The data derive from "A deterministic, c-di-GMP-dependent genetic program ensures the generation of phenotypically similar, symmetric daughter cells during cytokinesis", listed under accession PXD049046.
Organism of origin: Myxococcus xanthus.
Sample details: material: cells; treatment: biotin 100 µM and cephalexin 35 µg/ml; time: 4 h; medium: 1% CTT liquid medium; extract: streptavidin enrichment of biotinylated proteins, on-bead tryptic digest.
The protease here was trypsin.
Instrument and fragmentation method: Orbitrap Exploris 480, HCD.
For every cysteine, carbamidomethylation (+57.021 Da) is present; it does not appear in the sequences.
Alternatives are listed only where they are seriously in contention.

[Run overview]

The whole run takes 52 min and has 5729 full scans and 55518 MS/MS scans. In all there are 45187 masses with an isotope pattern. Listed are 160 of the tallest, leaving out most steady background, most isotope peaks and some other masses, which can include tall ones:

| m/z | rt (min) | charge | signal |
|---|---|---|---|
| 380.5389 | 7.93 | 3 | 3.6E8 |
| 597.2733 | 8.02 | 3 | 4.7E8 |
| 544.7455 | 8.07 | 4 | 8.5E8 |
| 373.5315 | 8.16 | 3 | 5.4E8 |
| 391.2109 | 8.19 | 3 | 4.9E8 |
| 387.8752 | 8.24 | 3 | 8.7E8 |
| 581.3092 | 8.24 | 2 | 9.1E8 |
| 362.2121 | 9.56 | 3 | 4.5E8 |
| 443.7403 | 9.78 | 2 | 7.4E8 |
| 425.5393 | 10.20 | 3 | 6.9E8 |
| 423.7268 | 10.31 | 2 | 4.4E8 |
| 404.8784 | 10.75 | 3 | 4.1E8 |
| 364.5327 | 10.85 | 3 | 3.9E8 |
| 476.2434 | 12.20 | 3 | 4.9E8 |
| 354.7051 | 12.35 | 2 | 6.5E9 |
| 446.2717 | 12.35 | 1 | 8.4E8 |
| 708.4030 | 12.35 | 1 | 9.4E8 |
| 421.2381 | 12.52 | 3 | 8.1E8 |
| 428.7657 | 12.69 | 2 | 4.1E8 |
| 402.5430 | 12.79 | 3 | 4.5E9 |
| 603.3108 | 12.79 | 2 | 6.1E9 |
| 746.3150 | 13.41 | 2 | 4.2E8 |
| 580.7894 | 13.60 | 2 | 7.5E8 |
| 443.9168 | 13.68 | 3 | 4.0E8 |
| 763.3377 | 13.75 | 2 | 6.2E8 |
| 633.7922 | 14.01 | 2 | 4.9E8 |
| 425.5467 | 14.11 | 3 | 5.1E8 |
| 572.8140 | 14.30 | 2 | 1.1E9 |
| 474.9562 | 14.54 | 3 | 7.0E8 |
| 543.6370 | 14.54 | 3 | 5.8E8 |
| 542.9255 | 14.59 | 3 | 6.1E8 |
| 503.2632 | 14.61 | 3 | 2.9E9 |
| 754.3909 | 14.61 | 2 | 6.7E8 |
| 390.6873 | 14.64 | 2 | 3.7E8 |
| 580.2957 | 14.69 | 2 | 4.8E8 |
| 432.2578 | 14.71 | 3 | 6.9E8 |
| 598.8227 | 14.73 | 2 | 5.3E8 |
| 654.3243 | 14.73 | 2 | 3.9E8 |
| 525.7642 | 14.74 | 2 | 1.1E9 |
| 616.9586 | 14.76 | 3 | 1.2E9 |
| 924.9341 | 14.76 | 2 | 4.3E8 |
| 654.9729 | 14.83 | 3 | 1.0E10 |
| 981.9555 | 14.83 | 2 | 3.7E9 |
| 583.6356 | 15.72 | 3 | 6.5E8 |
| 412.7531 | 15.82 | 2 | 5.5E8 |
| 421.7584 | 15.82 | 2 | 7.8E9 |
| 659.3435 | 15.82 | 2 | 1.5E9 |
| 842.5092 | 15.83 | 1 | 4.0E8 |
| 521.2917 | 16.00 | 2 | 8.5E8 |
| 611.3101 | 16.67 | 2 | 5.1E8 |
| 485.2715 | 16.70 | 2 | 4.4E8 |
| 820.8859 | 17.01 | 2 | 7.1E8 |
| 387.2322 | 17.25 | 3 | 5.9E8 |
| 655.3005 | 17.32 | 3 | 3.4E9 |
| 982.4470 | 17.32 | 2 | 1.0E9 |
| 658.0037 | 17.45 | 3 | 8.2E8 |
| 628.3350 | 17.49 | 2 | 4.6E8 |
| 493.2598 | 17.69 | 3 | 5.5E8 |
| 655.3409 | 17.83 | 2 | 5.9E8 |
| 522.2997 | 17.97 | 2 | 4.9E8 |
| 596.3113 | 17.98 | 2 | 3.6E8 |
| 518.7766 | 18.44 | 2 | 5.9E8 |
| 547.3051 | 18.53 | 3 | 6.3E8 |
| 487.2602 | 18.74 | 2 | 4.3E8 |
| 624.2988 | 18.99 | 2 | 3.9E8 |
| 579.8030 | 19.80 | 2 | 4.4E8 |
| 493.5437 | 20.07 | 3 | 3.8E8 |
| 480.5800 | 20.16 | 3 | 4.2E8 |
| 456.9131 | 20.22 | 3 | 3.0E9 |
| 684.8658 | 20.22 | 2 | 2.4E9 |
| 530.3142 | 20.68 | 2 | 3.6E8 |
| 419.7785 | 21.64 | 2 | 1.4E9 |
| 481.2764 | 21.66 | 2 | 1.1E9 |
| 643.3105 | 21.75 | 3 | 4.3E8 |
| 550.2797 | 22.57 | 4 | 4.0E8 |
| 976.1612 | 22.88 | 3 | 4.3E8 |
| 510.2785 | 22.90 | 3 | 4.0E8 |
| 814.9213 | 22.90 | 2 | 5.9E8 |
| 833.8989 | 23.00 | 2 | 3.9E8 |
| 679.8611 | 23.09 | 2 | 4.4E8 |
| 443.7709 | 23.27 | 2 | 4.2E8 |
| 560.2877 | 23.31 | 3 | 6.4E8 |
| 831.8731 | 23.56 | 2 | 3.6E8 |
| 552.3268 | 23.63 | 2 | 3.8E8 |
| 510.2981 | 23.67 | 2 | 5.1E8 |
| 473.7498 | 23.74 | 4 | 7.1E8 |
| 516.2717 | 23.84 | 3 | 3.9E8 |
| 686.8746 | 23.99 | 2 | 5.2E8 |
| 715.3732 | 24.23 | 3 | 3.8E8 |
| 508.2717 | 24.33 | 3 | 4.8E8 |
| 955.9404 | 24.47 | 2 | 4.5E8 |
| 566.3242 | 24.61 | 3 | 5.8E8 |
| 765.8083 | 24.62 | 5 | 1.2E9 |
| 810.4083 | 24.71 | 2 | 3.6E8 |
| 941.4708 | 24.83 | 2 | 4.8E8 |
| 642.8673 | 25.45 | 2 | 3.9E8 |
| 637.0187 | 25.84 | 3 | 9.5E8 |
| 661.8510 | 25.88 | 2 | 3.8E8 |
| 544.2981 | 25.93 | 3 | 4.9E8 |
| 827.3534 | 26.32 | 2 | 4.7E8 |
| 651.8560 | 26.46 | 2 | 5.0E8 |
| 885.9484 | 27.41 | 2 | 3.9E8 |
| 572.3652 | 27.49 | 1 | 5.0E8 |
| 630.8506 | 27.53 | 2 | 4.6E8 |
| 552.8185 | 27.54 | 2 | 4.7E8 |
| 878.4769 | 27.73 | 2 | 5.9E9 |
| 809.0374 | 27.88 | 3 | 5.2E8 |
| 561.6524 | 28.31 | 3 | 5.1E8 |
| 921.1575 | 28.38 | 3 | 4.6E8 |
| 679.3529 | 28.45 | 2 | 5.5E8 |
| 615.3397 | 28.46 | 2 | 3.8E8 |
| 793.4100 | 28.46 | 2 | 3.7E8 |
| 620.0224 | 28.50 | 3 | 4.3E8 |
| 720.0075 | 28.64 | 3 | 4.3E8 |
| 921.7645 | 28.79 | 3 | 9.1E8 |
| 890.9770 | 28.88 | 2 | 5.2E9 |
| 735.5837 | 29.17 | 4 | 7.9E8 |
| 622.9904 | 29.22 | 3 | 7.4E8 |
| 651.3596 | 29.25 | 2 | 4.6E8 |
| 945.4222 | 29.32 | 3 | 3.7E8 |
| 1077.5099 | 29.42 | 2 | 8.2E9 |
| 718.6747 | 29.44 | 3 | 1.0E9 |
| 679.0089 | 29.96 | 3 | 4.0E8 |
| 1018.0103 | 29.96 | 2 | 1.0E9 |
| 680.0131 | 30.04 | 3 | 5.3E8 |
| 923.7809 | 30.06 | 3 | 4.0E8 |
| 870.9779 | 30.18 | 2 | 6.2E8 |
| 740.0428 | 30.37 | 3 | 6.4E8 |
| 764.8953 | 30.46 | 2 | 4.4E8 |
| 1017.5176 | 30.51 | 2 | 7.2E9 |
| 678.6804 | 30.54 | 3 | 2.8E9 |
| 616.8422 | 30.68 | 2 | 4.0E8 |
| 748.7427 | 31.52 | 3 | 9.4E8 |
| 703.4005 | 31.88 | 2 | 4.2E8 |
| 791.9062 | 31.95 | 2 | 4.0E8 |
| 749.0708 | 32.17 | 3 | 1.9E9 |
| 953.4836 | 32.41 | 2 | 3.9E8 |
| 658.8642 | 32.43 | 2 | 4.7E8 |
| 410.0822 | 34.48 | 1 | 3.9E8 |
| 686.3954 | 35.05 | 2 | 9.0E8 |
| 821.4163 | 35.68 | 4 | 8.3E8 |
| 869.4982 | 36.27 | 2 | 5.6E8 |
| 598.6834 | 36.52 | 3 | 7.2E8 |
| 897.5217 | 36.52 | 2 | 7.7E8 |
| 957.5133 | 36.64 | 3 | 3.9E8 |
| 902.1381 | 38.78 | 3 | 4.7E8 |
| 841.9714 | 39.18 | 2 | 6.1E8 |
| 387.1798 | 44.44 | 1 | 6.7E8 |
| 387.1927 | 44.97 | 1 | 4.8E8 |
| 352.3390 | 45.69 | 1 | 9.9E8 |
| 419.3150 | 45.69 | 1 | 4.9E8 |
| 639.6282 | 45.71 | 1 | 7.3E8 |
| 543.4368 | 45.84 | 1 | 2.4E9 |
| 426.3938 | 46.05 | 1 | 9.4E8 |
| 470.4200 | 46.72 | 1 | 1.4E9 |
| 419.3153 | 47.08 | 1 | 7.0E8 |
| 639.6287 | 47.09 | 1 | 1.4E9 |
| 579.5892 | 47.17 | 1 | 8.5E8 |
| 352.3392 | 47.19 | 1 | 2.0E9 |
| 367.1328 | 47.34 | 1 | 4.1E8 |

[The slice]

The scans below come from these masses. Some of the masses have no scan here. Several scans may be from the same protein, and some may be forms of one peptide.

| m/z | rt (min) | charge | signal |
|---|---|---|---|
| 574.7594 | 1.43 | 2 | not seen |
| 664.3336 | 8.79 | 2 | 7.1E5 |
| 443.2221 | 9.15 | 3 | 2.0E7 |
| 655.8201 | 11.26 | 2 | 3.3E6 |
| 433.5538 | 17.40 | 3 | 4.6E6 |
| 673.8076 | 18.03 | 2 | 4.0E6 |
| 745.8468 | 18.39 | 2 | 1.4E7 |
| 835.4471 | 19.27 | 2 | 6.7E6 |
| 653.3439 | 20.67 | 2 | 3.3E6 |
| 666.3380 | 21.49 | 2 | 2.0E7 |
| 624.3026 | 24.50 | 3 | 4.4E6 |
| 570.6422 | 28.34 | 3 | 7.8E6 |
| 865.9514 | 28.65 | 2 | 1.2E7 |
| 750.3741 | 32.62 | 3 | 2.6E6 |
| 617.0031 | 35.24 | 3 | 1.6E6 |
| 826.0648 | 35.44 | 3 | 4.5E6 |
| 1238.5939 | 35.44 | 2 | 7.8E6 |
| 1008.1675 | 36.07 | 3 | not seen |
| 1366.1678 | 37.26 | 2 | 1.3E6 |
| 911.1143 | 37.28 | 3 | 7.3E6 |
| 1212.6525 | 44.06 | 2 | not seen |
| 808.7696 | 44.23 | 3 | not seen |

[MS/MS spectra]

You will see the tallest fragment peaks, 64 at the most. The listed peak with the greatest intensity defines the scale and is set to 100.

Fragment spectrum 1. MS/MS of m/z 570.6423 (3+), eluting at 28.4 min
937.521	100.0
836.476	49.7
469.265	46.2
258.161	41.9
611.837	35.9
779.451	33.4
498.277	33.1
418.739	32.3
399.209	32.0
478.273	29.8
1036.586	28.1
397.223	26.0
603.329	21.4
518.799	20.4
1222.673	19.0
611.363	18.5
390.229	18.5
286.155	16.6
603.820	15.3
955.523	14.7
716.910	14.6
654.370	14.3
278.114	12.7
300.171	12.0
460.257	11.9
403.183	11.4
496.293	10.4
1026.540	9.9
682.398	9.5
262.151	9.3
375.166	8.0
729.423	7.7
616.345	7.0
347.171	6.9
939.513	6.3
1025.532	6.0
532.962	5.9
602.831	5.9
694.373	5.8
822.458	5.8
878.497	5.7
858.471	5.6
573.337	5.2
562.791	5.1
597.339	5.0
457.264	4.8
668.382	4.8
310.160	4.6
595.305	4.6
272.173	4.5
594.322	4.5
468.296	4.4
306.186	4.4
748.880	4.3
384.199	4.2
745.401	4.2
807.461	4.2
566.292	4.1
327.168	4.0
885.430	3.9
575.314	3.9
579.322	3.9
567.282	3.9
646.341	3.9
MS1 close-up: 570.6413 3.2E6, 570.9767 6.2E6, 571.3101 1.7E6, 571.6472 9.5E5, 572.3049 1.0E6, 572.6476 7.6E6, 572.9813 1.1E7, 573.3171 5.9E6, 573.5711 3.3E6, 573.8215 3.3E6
Peak identities: [(262.151, "y2"), (399.209, "y3"), (498.277, "y4"), (611.363, "y5"), (306.186, "y5^2"), (682.398, "y6"), (779.451, "y7"), (390.229, "y7^2"), (836.476, "y8"), (418.739, "y8^2"), (937.521, "y9"), (469.265, "y9^2"), (1036.586, "y10"), (518.799, "y10^2"), (1222.673, "y11"), (611.837, "y11^2"), (668.382, "y12^2"), (716.910, "y13^2"), (478.273, "y13^3"), (278.114, "b3"), (375.166, "b4"), (460.257, "y9-H2O^2"), (602.831, "y11-H2O^2"), (603.329, "y11-NH3^2"), (347.171, "a4"), (258.161, "internal WV-CO"), (272.173, "internal IW-CO"), (286.155, "internal WV"), (300.171, "internal IW"), (327.168, "internal TGPA"), (397.223, "internal PIW"), (496.293, "internal PIWV"), (597.339, "internal PIWVT")]
Suggested sequence: GGYPIWVTGPALVHSR (prob. 99%)
Further peaks fit a co-eluting peptide: DFAIVDIGYK, 2+, precursor 570.80. Ions: y5 595.305, y6 694.373, y7 807.461, y8 878.497

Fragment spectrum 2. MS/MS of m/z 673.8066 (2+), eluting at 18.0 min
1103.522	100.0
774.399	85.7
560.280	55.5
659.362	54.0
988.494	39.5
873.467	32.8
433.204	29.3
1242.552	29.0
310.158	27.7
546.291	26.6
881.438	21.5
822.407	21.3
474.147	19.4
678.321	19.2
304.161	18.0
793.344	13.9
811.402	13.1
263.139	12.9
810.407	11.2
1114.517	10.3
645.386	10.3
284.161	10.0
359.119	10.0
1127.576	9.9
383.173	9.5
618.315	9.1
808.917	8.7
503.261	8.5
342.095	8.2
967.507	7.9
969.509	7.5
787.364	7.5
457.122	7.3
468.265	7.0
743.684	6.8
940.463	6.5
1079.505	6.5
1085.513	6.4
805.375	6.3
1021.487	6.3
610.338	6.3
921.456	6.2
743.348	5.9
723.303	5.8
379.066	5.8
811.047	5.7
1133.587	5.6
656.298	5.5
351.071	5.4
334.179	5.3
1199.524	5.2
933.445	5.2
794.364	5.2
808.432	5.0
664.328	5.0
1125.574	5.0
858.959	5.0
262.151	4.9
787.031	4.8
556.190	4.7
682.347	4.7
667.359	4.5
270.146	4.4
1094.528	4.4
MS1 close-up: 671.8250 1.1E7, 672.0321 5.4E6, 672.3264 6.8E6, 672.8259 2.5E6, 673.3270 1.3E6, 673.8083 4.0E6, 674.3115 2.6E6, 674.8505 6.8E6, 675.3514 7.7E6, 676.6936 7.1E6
Peak identities: [(304.161, "y2"), (433.204, "y3"), (546.291, "y4"), (774.399, "y6"), (873.467, "y7"), (988.494, "y8"), (1103.522, "y9"), (359.119, "b3"), (474.147, "b4"), (1085.513, "y9-H2O"), (342.095, "b3-NH3"), (457.122, "b4-NH3"), (556.190, "b5-NH3")]
Suggested sequence: NEDDVDLIEER (prob. 99%)

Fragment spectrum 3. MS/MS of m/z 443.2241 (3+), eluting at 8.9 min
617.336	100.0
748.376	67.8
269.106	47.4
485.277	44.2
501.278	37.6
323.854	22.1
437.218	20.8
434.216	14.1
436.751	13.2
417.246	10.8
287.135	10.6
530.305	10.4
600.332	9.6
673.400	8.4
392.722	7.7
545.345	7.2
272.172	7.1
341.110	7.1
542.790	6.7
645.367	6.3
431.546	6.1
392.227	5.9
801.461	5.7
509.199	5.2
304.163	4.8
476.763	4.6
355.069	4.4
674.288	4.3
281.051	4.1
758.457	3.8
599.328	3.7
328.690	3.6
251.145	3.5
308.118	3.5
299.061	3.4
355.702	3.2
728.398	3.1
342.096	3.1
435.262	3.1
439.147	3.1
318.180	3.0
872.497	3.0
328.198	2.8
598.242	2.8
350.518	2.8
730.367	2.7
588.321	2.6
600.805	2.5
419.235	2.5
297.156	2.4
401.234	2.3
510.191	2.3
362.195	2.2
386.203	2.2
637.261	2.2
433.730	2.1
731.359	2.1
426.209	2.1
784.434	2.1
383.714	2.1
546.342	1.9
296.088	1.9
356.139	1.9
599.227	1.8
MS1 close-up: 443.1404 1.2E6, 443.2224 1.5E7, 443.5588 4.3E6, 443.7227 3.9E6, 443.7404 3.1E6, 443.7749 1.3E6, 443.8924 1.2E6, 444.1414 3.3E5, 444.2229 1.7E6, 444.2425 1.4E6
Peak identities: [(304.163, "y2"), (417.246, "y3"), (545.345, "y4"), (673.400, "y5"), (801.461, "y6"), (401.234, "y6^2"), (872.497, "y7"), (436.751, "y7^2"), (485.277, "y8^2"), (323.854, "y8^3"), (542.790, "y9^2"), (362.195, "y9^3"), (287.135, "y2-NH3"), (328.198, "y5-H2O^2"), (328.690, "y5-NH3^2"), (784.434, "y6-NH3"), (392.227, "y6-H2O^2"), (392.722, "y6-NH3^2"), (476.763, "y8-NH3^2"), (341.110, "b3-H2O"), (342.096, "b3-NH3"), (439.147, "b4-NH3"), (509.199, "b5-H2O"), (510.191, "b5-NH3"), (637.261, "b6-H2O"), (437.218, "p-H2O^3"), (297.156, "internal PAQ")]
Suggested sequence: QDDPAQQKLER (prob. 99%)
Further peaks fit a co-eluting peptide: HMSGGQLR, 2+, precursor 443.22. Ions: b2 269.106, b3 356.139, y5 530.305, b6 598.242, y6 617.336, y7 748.376

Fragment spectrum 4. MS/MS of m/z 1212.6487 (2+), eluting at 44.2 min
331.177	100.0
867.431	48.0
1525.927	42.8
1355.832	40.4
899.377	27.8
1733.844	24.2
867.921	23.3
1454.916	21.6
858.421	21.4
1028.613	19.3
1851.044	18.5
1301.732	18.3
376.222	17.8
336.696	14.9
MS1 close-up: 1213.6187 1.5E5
Peak identities: [(376.222, "y4"), (1028.613, "y10"), (1355.832, "y13"), (1454.916, "y14"), (1525.927, "y15"), (899.377, "b8"), (1851.044, "y18-NH3")]
Suggested sequence: DPQTDENVAVTLLQNVIVVATGK (prob. 60%); else another sequence or form (prob. 40%)

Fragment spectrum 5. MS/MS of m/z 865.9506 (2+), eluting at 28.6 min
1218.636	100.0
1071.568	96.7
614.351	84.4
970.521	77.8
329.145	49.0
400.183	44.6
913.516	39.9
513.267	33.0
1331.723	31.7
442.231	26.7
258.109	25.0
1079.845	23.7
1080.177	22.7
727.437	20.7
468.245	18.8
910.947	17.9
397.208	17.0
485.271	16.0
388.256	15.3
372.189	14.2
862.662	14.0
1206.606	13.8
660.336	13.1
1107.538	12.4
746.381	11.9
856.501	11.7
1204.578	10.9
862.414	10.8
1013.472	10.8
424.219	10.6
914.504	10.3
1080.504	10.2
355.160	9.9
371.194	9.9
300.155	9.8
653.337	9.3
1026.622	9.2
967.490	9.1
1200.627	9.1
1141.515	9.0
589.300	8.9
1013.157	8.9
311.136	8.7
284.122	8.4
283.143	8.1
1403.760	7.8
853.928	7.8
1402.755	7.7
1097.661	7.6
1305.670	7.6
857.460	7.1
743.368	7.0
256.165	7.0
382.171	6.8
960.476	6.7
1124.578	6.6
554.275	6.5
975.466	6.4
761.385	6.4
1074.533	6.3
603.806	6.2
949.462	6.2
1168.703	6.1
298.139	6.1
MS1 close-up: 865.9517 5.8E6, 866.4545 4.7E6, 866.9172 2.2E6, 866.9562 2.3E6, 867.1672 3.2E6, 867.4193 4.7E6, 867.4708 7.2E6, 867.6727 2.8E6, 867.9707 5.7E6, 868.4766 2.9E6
Peak identities: [(388.256, "y4"), (614.351, "y6"), (727.437, "y7"), (970.521, "y10"), (1071.568, "y11"), (1218.636, "y12"), (1331.723, "y13"), (1402.755, "y14"), (329.145, "b4"), (400.183, "b5"), (513.267, "b6"), (660.336, "b7"), (761.385, "b8"), (1200.627, "y12-H2O"), (311.136, "b4-H2O"), (382.171, "b5-H2O"), (743.368, "b8-H2O"), (372.189, "a5"), (485.271, "a6"), (258.109, "internal AAD"), (284.122, "internal PEG"), (300.155, "internal DAL"), (371.194, "internal ADAL"), (397.208, "internal GELP"), (468.245, "internal PEGLA"), (1403.760, "y14 iso1")]
Suggested sequence: AAADALFTGGELPEGLAK (prob. 99%)

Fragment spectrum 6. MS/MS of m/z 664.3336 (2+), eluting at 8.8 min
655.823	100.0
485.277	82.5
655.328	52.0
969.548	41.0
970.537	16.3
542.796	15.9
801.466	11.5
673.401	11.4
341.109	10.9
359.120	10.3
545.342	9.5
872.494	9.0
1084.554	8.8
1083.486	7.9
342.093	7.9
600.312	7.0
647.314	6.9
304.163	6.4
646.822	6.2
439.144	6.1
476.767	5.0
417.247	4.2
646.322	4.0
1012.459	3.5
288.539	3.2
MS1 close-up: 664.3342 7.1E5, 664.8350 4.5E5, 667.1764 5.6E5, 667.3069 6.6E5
The same neutral mass as scan 3, at another charge and at about the same time. The peaks in common include scan 3's y2, y3, y4, y5, y6, y7, y8^2 and y9^2.
Peak identities: [(304.163, "y2"), (417.247, "y3"), (545.342, "y4"), (673.401, "y5"), (801.466, "y6"), (872.494, "y7"), (969.548, "y8"), (485.277, "y8^2"), (542.796, "y9^2"), (600.312, "y10^2"), (359.120, "b3"), (476.767, "y8-NH3^2"), (341.109, "b3-H2O"), (342.093, "b3-NH3"), (439.144, "b4-NH3"), (655.328, "p-H2O^2"), (655.823, "p-NH3^2")]
Suggested sequence: QDDPAQQKLER (prob. 99%)

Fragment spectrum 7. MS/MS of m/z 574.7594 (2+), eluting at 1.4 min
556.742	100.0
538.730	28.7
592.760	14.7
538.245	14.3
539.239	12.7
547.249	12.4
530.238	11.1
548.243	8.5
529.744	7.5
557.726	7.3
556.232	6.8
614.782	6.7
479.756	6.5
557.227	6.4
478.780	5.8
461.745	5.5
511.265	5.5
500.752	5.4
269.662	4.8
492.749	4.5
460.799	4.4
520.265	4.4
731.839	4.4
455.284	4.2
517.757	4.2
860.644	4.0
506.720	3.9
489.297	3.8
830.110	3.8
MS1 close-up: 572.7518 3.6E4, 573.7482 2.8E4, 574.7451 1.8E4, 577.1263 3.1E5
Peak identities: no assignments
Suggested sequence: unassigned

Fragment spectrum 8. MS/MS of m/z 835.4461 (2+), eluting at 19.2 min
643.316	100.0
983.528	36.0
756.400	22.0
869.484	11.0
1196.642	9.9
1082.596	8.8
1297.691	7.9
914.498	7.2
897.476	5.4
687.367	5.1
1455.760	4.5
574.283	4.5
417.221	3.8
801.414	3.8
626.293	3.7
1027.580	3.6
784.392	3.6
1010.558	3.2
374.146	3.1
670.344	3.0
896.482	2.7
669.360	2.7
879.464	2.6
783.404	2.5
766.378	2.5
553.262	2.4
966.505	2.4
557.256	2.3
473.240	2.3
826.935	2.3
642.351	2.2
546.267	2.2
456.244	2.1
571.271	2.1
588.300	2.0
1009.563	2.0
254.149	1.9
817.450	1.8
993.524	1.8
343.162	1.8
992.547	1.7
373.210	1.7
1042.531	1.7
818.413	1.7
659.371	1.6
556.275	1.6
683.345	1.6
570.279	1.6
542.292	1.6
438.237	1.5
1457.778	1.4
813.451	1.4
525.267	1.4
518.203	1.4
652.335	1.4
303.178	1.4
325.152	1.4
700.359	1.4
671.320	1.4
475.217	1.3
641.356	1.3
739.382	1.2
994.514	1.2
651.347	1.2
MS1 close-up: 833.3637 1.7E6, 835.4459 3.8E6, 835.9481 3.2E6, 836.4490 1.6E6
Peak identities: [(303.178, "y2"), (417.221, "y3"), (546.267, "y4"), (643.316, "y5"), (756.400, "y6"), (869.484, "y7"), (983.528, "y8"), (1082.596, "y9"), (1196.642, "y10"), (1297.691, "y11"), (1455.760, "y13"), (373.210, "b4"), (588.300, "b6"), (687.367, "b7"), (801.414, "b8"), (914.498, "b9"), (1027.580, "b10"), (626.293, "y5-NH3"), (739.382, "y6-NH3"), (966.505, "y8-NH3"), (254.149, "b3-H2O"), (456.244, "b5-H2O"), (571.271, "b6-NH3"), (669.360, "b7-H2O"), (670.344, "b7-NH3"), (783.404, "b8-H2O"), (784.392, "b8-NH3"), (896.482, "b9-H2O"), (897.476, "b9-NH3"), (1009.563, "b10-H2O"), (1010.558, "b10-NH3"), (659.371, "a7"), (826.935, "p-NH3^2")]
Suggested sequence: ITGTTNVNLIPENQR (prob. 99%)

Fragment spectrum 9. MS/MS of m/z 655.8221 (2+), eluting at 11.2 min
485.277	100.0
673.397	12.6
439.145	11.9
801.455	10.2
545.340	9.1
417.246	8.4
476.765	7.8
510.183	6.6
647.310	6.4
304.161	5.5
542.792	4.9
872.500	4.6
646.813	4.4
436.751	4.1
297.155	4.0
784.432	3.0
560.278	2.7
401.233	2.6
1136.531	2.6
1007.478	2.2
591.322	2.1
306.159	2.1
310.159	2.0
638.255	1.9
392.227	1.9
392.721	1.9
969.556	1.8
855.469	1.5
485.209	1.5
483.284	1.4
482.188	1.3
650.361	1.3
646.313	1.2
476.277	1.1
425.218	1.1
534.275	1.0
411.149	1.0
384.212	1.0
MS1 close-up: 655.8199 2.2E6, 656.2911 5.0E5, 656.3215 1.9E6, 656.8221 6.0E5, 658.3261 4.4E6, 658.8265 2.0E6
Relative to scan 3, this peptide measures about 17.02 Da lighter. The peaks in common include scan 3's y4, y5, y6, y6^2, y7, y7^2, y8^2 and y9^2.
Peak identities: [(304.161, "y2"), (417.246, "y3"), (545.340, "y4"), (673.397, "y5"), (801.455, "y6"), (401.233, "y6^2"), (872.500, "y7"), (436.751, "y7^2"), (969.556, "y8"), (485.277, "y8^2"), (542.792, "y9^2"), (439.145, "b4"), (510.183, "b5"), (1007.478, "b9"), (1136.531, "b10"), (784.432, "y6-NH3"), (392.227, "y6-H2O^2"), (392.721, "y6-NH3^2"), (855.469, "y7-NH3"), (476.277, "y8-H2O^2"), (476.765, "y8-NH3^2"), (534.275, "y9-NH3^2"), (411.149, "a4"), (482.188, "a5"), (646.813, "p-H2O^2"), (647.310, "p-NH3^2"), (297.155, "internal PAQ")]
Suggested sequence: [-17.0265]-QDDPAQQKLER (prob. 99%)

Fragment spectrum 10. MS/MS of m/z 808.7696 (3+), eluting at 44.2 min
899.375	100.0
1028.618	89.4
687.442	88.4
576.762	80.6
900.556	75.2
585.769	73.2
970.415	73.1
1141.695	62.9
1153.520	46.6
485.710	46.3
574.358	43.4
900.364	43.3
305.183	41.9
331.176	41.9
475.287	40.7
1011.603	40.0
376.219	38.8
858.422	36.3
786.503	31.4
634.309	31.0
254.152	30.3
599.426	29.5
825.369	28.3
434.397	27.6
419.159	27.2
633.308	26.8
Peak identities: [(305.183, "y3"), (376.219, "y4"), (475.287, "y5"), (574.358, "y6"), (687.442, "y7"), (786.503, "y8"), (900.556, "y9"), (1028.618, "y10"), (1141.695, "y11"), (899.375, "b8"), (970.415, "b9"), (1153.520, "b11-NH3")]
Suggested sequence: DPQTDENVAVTLLQNVIVVATGK (prob. 99%)

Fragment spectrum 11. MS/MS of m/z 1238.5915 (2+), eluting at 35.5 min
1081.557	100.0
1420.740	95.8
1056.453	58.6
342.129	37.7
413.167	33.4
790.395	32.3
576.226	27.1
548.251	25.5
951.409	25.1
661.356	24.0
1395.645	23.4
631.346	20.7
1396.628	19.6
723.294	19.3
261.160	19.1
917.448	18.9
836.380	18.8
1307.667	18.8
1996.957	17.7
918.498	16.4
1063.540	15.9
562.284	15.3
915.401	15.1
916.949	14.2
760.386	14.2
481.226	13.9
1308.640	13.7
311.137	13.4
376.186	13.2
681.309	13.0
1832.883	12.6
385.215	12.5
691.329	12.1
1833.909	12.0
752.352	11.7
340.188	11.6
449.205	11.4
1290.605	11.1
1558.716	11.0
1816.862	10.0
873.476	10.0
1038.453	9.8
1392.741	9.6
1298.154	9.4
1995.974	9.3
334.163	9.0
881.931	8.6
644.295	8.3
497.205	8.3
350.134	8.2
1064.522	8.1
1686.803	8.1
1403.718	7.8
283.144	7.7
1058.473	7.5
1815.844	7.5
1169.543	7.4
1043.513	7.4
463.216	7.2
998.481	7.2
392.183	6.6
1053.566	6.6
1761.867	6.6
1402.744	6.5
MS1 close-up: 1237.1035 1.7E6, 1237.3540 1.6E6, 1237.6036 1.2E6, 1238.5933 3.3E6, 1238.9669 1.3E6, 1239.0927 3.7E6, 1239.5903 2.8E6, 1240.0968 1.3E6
Peak identities: [(334.163, "y3"), (481.226, "y4"), (644.295, "y5"), (1056.453, "y9"), (1169.543, "y10"), (1395.645, "y12"), (1558.716, "y13"), (1686.803, "y14"), (1815.844, "y15"), (385.215, "b4"), (661.356, "b6"), (790.395, "b7"), (918.498, "b8"), (1081.557, "b9"), (1307.667, "b11"), (1420.740, "b12"), (1761.867, "b15"), (1832.883, "b16"), (916.949, "b16^2"), (1995.974, "b17"), (998.481, "b17^2"), (463.216, "y4-H2O"), (1038.453, "y9-H2O"), (1063.540, "b9-H2O"), (1064.522, "b9-NH3"), (1290.605, "b11-NH3"), (1402.744, "b12-H2O"), (1403.718, "b12-NH3"), (1053.566, "a9"), (1392.741, "a12"), (261.160, "internal FL"), (340.188, "internal PEL"), (342.129, "internal PED"), (350.134, "internal DAY"), (376.186, "internal FLD"), (392.183, "internal DYL"), (413.167, "internal PEDA"), (497.205, "internal DAYF"), (681.309, "internal PELPED"), (917.448, "b16^2 iso1"), (1816.862, "y15 iso1")]
Suggested sequence: AVVDYLEKYPELPEDAYFLDS (prob. 99%)

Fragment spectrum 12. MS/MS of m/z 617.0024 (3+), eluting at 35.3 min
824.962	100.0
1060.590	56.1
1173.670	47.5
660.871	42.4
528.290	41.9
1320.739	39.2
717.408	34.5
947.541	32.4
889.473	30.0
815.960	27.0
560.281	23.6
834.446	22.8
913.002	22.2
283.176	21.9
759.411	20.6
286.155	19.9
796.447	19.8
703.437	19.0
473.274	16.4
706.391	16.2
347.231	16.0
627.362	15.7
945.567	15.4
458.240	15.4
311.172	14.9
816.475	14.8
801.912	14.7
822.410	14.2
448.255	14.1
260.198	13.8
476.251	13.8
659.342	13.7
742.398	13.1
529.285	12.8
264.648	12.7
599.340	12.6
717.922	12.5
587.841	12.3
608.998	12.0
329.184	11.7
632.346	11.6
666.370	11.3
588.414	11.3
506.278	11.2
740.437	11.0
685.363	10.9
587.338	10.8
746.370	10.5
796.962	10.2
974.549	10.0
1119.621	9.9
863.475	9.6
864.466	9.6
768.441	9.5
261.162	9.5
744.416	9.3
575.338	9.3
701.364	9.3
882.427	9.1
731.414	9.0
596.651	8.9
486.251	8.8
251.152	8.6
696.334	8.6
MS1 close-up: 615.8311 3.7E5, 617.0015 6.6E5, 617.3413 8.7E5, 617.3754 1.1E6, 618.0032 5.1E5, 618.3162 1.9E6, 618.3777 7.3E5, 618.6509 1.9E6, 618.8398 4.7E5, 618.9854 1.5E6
Peak identities: [(260.198, "y2"), (347.231, "y3"), (588.414, "y5"), (703.437, "y6"), (945.567, "y8"), (1060.590, "y9"), (1173.670, "y10"), (587.338, "y10^2"), (1320.739, "y11"), (660.871, "y11^2"), (717.408, "y12^2"), (796.447, "y14^2"), (824.962, "y15^2"), (889.473, "y16^2"), (815.960, "y15-H2O^2"), (261.162, "internal LF"), (329.184, "internal GGTL"), (587.841, "y10^2 iso1")]
Suggested sequence: AEGGTLFIDEIDKLSLK (prob. 99%)

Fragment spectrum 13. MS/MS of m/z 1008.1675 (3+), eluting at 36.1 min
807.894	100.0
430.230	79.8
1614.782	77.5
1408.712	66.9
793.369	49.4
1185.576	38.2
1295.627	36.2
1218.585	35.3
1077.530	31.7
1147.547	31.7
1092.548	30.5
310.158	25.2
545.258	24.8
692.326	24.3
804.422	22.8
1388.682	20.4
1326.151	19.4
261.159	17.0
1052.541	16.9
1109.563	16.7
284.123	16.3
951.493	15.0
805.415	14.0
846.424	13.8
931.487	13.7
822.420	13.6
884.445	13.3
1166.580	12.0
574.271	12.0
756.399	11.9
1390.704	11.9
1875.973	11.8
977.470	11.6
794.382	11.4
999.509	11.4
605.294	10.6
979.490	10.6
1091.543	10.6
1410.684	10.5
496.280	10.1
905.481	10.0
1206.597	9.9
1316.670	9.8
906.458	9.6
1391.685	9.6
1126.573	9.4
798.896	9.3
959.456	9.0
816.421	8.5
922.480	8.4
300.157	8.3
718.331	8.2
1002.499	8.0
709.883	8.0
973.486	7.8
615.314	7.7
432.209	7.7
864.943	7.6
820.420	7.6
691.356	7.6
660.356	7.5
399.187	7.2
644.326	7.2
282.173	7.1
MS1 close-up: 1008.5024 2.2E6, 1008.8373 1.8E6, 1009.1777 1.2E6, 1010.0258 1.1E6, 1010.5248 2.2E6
Peak identities: [(430.230, "y4"), (545.258, "y5"), (692.326, "y6"), (793.369, "y7"), (1147.547, "y8"), (574.271, "y8^2"), (1218.585, "y9"), (1388.682, "y11"), (1614.782, "y13"), (807.894, "y13^2"), (804.422, "b8"), (951.493, "b9"), (1052.541, "b10"), (1109.563, "b11"), (1166.580, "b12"), (1295.627, "b13"), (1408.712, "b14"), (846.424, "b17^2"), (798.896, "y13-H2O^2"), (977.470, "y17-NH3^2"), (1091.543, "b11-H2O"), (1390.704, "b14-H2O"), (1391.685, "b14-NH3"), (1002.499, "p-NH3^3"), (261.159, "internal LF"), (284.123, "internal PEG"), (300.157, "internal DAL"), (822.420, "internal PEGLAK[+226.0776]")]
Suggested sequence: YKAAADALFTGGELPEGLAK[+226.0776]TFDPEGK (prob. 90%)

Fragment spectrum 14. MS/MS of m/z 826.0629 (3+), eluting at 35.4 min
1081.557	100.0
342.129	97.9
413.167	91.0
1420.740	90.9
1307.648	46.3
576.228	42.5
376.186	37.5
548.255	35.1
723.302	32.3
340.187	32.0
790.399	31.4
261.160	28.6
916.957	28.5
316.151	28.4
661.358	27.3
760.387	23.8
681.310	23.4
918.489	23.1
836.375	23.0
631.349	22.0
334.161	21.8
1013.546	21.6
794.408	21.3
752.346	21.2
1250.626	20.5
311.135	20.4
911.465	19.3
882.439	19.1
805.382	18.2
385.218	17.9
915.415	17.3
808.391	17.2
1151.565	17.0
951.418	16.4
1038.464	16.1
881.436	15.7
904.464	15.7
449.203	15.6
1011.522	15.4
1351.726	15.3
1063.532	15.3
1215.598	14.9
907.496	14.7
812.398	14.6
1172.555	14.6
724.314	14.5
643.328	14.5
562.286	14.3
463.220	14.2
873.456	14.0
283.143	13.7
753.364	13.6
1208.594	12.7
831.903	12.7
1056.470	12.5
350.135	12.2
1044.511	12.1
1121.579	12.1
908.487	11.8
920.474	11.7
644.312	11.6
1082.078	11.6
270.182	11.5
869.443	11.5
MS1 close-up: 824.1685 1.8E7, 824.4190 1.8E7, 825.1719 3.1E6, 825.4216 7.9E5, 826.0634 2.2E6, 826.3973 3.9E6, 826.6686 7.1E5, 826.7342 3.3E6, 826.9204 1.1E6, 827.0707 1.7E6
Same neutral mass as scan 11, at another charge and at about the same time. Recurring here: scan 11's b7, b8, b9, b11, b12, b16^2, y3 and y9.
Peak identities: [(334.161, "y3"), (1056.470, "y9"), (270.182, "b3"), (661.358, "b6"), (790.399, "b7"), (918.489, "b8"), (1081.557, "b9"), (1307.648, "b11"), (1420.740, "b12"), (881.436, "b15^2"), (916.957, "b16^2"), (316.151, "y3-H2O"), (463.220, "y4-H2O"), (340.187, "internal PEL"), (342.129, "internal PED"), (350.135, "internal DAY"), (376.186, "internal FLD"), (413.167, "internal PEDA"), (576.228, "internal PEDAY"), (681.310, "internal PELPED"), (723.302, "internal PEDAYF")]
Suggested sequence: AVVDYLEKYPELPEDAYFLDS (prob. 99%)

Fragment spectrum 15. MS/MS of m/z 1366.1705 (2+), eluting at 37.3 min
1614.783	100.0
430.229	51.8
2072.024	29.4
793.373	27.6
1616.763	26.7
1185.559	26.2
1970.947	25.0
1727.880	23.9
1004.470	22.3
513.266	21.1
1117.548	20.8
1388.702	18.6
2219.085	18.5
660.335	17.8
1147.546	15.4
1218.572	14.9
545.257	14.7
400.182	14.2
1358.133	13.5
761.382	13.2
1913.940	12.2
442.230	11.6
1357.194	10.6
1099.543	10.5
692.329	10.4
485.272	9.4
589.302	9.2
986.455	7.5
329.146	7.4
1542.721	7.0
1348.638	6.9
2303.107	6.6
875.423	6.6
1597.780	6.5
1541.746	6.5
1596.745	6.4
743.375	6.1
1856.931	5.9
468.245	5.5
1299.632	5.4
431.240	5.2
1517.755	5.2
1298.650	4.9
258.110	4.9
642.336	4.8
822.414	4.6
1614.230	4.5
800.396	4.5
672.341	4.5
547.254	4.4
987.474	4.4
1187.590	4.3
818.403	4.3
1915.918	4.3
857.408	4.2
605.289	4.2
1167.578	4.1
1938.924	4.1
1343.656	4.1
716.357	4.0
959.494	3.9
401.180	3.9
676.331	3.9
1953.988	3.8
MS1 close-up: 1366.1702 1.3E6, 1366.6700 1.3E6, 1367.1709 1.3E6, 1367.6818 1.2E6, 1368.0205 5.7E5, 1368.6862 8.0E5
Compared with scan 13, this peptide measures about 291.15 Da lighter. Shared peaks include that scan's y4, y5, y6, y7, y8, y9, y11 and y13. Shifted by that mass: scan 13's b8 to 513.266 (b6 here), b9 to 660.335 (b7 here), b10 to 761.382 (b8 here), b11 to 818.403 (b9 here), b12 to 875.423 (b10 here).
Peak identities: [(430.229, "y4"), (545.257, "y5"), (692.329, "y6"), (793.373, "y7"), (1147.546, "y8"), (1218.572, "y9"), (1388.702, "y11"), (1517.755, "y12"), (1614.783, "y13"), (1727.880, "y14"), (1856.931, "y15"), (1913.940, "y16"), (1970.947, "y17"), (2072.024, "y18"), (2219.085, "y19"), (329.146, "b4"), (400.182, "b5"), (513.266, "b6"), (660.335, "b7"), (761.382, "b8"), (818.403, "b9"), (875.423, "b10"), (1004.470, "b11"), (1117.548, "b12"), (1343.656, "b14"), (1596.745, "y13-H2O"), (1597.780, "y13-NH3"), (642.336, "b7-H2O"), (743.375, "b8-H2O"), (800.396, "b9-H2O"), (857.408, "b10-H2O"), (986.455, "b11-H2O"), (1099.543, "b12-H2O"), (485.272, "a6"), (258.110, "internal AAD"), (468.245, "internal PEGLA"), (822.414, "internal PEGLAK[+226.0776]")]
Suggested sequence: AAADALFTGGELPEGLAK[+226.0776]TFDPEGK (prob. 90%)

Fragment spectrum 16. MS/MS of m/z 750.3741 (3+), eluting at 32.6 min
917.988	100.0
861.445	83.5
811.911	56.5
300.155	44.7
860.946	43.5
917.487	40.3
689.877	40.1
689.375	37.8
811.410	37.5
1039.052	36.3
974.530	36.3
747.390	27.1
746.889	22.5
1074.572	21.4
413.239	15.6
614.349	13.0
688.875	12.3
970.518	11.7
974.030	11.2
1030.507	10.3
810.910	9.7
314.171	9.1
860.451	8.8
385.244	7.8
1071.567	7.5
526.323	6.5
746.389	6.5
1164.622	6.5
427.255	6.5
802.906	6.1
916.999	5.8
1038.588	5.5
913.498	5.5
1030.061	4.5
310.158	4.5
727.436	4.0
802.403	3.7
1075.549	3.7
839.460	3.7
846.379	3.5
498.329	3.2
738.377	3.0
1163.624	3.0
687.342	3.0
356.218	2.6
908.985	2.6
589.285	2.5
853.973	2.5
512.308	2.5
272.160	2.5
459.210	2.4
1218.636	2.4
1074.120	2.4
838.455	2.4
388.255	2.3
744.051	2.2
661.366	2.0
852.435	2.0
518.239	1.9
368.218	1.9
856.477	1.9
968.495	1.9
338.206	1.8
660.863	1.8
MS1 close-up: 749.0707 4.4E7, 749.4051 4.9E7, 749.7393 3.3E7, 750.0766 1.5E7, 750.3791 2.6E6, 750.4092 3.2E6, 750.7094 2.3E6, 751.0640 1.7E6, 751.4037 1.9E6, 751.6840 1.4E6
Peak identities: [(388.255, "y4"), (614.349, "y6"), (727.436, "y7"), (856.477, "y8"), (913.498, "y9"), (970.518, "y10"), (1071.567, "y11"), (1218.636, "y12"), (518.239, "b2"), (589.285, "b3"), (846.379, "b6"), (459.210, "b7^2"), (1030.507, "b8"), (744.051, "p-H2O^3")]
Suggested sequence: YK[+226.0776]AAADALFTGGELPEGLAK isolated at M+1 (prob. 40%); else another sequence or form (prob. 60%)

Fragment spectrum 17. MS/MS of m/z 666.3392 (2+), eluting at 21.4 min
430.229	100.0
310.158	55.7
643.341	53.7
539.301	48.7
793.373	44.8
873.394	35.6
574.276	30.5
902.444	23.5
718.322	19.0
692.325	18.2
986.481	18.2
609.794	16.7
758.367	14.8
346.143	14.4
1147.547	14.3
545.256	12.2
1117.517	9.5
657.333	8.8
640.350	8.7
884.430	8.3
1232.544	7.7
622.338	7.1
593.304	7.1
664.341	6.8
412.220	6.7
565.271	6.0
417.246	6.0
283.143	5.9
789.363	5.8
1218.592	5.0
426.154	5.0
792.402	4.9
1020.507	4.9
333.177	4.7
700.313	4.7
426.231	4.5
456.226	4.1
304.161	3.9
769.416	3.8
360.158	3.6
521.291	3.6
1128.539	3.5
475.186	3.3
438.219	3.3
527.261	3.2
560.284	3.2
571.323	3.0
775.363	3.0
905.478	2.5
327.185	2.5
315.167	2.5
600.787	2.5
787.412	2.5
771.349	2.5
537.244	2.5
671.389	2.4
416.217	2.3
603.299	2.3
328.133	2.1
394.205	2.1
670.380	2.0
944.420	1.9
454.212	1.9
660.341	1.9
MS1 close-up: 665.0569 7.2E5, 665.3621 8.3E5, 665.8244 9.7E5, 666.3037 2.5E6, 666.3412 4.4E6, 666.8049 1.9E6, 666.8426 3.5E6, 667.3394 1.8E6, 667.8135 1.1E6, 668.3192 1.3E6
Compared with scan 15, this peptide measures about 1399.66 Da lighter. Recurring here: that scan's y4, y5, y6, y7, y8 and y9.
Peak identities: [(333.177, "y3"), (430.229, "y4"), (545.256, "y5"), (692.325, "y6"), (793.373, "y7"), (1147.547, "y8"), (574.276, "y8^2"), (1218.592, "y9"), (609.794, "y9^2"), (539.301, "b3"), (640.350, "b4"), (787.412, "b5"), (902.444, "b6"), (1128.539, "b8"), (315.167, "y3-H2O"), (412.220, "y4-H2O"), (775.363, "y7-H2O"), (565.271, "y8-H2O^2"), (600.787, "y9-H2O^2"), (521.291, "b3-H2O"), (622.338, "b4-H2O"), (884.430, "b6-H2O"), (657.333, "p-H2O^2"), (360.158, "internal FDP"), (438.219, "internal K[+226.0776]T-H2O"), (456.226, "internal K[+226.0776]T"), (527.261, "internal AK[+226.0776]T"), (603.299, "internal K[+226.0776]TF"), (718.322, "internal K[+226.0776]TFD")]
Suggested sequence: LAK[+226.0776]TFDPEGK (prob. 90%)

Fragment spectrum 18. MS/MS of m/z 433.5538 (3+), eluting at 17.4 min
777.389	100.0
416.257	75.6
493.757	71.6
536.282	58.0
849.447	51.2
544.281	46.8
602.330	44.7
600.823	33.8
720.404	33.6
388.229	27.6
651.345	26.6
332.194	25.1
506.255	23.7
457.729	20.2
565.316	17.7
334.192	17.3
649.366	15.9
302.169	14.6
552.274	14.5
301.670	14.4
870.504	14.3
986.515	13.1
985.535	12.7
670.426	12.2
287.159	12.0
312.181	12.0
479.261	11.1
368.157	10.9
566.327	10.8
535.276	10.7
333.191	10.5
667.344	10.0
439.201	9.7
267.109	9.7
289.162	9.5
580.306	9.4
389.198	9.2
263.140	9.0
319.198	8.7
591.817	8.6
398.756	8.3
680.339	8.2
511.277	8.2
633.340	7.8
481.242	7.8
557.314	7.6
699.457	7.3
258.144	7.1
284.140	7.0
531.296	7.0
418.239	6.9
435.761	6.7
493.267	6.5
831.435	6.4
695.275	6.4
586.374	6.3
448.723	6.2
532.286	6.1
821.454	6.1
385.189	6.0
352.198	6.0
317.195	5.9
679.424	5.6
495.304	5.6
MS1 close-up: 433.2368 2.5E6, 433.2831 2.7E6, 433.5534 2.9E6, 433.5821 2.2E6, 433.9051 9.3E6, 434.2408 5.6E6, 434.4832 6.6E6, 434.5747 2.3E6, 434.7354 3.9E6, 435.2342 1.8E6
Peak identities: [(317.195, "y3"), (418.239, "y4"), (565.316, "y5"), (680.339, "y6"), (777.389, "y7"), (389.198, "y7^2"), (457.729, "y8^2"), (506.255, "y9^2"), (448.723, "y8-H2O^2")]
Suggested sequence: SSIPHPDFTAAR (prob. 99%)
Further peaks fit a co-eluting peptide: VLTHEALGFGQK, 3+, precursor 433.91. Ions: y3 332.194, y4 479.261, y5 536.282, b5 580.306, y6 649.366, b6 651.345, y7 720.404, b8 821.454, y8 849.447

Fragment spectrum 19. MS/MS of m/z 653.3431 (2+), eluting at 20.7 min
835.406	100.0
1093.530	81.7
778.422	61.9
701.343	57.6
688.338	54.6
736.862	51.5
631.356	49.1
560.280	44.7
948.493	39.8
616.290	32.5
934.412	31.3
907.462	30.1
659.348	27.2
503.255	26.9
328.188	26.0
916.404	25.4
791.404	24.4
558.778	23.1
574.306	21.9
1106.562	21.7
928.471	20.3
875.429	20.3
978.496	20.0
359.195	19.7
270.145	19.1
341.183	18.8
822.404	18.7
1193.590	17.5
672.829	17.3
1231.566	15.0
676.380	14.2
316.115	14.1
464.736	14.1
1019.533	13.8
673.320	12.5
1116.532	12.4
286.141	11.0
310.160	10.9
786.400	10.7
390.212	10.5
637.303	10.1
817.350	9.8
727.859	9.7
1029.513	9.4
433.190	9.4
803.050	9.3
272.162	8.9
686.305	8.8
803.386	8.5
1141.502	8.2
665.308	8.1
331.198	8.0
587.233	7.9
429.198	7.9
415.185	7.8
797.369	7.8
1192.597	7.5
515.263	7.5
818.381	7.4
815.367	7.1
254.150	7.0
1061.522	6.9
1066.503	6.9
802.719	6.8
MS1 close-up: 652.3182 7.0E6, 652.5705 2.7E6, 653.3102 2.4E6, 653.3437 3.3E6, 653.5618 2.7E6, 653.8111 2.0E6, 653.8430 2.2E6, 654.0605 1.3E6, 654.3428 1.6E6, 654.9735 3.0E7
Peak identities: [(390.212, "y3"), (631.356, "y6"), (778.422, "y7"), (907.462, "y8"), (978.496, "y9"), (1093.530, "y10"), (1192.597, "y11"), (328.188, "b3"), (803.386, "b8"), (286.141, "internal VDA"), (316.115, "internal DAE"), (415.185, "internal VDAE")]
Suggested sequence: LVDAEFGAIQSR (prob. 99%)

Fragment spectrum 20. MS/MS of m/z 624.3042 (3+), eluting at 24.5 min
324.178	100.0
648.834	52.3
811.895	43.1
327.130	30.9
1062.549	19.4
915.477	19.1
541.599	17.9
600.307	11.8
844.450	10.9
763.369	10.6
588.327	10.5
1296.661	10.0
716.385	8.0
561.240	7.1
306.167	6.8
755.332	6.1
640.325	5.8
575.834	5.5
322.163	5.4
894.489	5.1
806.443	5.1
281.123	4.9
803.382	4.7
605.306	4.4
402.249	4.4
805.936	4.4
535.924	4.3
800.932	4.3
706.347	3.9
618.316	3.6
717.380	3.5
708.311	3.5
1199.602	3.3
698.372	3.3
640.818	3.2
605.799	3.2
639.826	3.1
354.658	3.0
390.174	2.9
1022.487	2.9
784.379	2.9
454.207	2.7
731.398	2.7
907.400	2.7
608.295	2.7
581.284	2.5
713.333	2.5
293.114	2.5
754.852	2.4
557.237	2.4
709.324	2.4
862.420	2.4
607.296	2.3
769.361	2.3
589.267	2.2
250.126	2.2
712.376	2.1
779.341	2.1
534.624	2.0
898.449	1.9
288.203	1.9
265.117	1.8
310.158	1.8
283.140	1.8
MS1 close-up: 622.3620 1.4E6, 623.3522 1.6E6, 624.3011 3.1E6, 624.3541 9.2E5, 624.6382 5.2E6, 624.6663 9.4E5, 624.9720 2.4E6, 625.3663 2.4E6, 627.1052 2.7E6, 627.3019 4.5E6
Peak identities: [(288.203, "y2"), (402.249, "y3"), (588.327, "y4"), (716.385, "y5"), (844.450, "y6"), (915.477, "y7"), (1062.549, "y8"), (1199.602, "y9"), (600.307, "y9^2"), (1296.661, "y10"), (648.834, "y10^2"), (706.347, "y11^2"), (763.369, "y12^2"), (811.895, "y13^2"), (541.599, "y13^3"), (862.420, "y14^2"), (898.449, "y7-NH3"), (640.325, "y10-NH3^2"), (754.852, "y12-NH3^2"), (803.382, "y13-NH3^2"), (557.237, "b5-H2O"), (327.130, "internal PND"), (561.240, "internal PNDPH"), (581.284, "internal PHFAQ"), (708.311, "internal PNDPHF")]
Suggested sequence: FTPNDPHFAQQWNLR (prob. 99%)

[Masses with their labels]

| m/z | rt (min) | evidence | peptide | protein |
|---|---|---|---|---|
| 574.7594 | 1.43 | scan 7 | unknown | - |
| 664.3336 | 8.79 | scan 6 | QDDPAQQKLER | Uncharacterized protein (A0A7Y4IMR1) |
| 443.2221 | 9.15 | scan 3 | QDDPAQQKLER | Uncharacterized protein (A0A7Y4IMR1) |
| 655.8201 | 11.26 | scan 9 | [-17.0265]-QDDPAQQKLER | Uncharacterized protein (A0A7Y4IMR1) |
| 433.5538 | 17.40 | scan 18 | SSIPHPDFTAAR | LOR/SDH bifunctional enzyme conserved domain-containing protein (Q1DF81) |
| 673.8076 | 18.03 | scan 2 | NEDDVDLIEER | Flp pilus assembly protein CpaB (Q1D3F5) |
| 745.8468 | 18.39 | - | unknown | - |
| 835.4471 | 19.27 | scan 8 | ITGTTNVNLIPENQR | Flp pilus assembly protein CpaB (Q1D3F5) |
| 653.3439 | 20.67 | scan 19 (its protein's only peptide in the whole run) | LVDAEFGAIQSR | Glucosylglycerol-phosphate synthase (A0A7Y4MRG0) (rests on one peptide) |
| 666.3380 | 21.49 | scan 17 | LAK[+226.0776]TFDPEGK | Uncharacterized protein (A0A7Y4IMR1) |
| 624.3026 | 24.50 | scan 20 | FTPNDPHFAQQWNLR | Peptidase, S8A (Subtilisin) subfamily (Q1D789) |
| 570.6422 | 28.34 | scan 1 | GGYPIWVTGPALVHSR | LOR/SDH bifunctional enzyme conserved domain-containing protein (Q1DF81) |
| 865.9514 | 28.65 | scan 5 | AAADALFTGGELPEGLAK | Uncharacterized protein (A0A7Y4IMR1) |
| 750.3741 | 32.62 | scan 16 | YK[+226.0776]AAADALFTGGELPEGLAK isolated at M+1 (only a guess) | Uncharacterized protein (A0A7Y4IMR1), if the peptide is right |
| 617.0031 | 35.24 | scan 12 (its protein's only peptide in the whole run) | AEGGTLFIDEIDKLSLK | AAA family ATPase (A0AAE6G465) (rests on one peptide) |
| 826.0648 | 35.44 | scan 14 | AVVDYLEKYPELPEDAYFLDS | Uncharacterized protein (A0A7Y4IMR1) |
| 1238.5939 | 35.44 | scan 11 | AVVDYLEKYPELPEDAYFLDS | Uncharacterized protein (A0A7Y4IMR1) |
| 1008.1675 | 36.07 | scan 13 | YKAAADALFTGGELPEGLAK[+226.0776]TFDPEGK | Uncharacterized protein (A0A7Y4IMR1) |
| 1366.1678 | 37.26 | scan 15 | AAADALFTGGELPEGLAK[+226.0776]TFDPEGK | Uncharacterized protein (A0A7Y4IMR1) |
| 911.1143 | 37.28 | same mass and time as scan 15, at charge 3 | AAADALFTGGELPEGLAK[+226.0776]TFDPEGK | Uncharacterized protein (A0A7Y4IMR1) |
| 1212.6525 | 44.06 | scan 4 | DPQTDENVAVTLLQNVIVVATGK (uncertain) | Flp pilus assembly protein CpaB (Q1D3F5), if the peptide is right |
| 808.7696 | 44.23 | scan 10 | DPQTDENVAVTLLQNVIVVATGK | Flp pilus assembly protein CpaB (Q1D3F5) |

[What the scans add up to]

- Scans 1 and 18: 2 peptides of LOR/SDH bifunctional enzyme conserved domain-containing protein (MXAN_0421, Q1DF81). These scans cover residues 2-13 and 141-156 of its 371 residues.
- Scans 2, 8 and 10: 3 peptides of Flp pilus assembly protein CpaB (MXAN_4652, Q1D3F5). These scans cover residues 151-188 and 220-230 of its 271 residues. Scan 4 may belong here too.
- Scans 3, 5, 6, 9, 11, 13, 14, 15 and 17: 6 peptides of Uncharacterized protein (HNV28_27930, A0A7Y4IMR1). These scans cover residues 38-48, 55-81 and 104-124 of its 187 residues. Scan 16 may belong here too.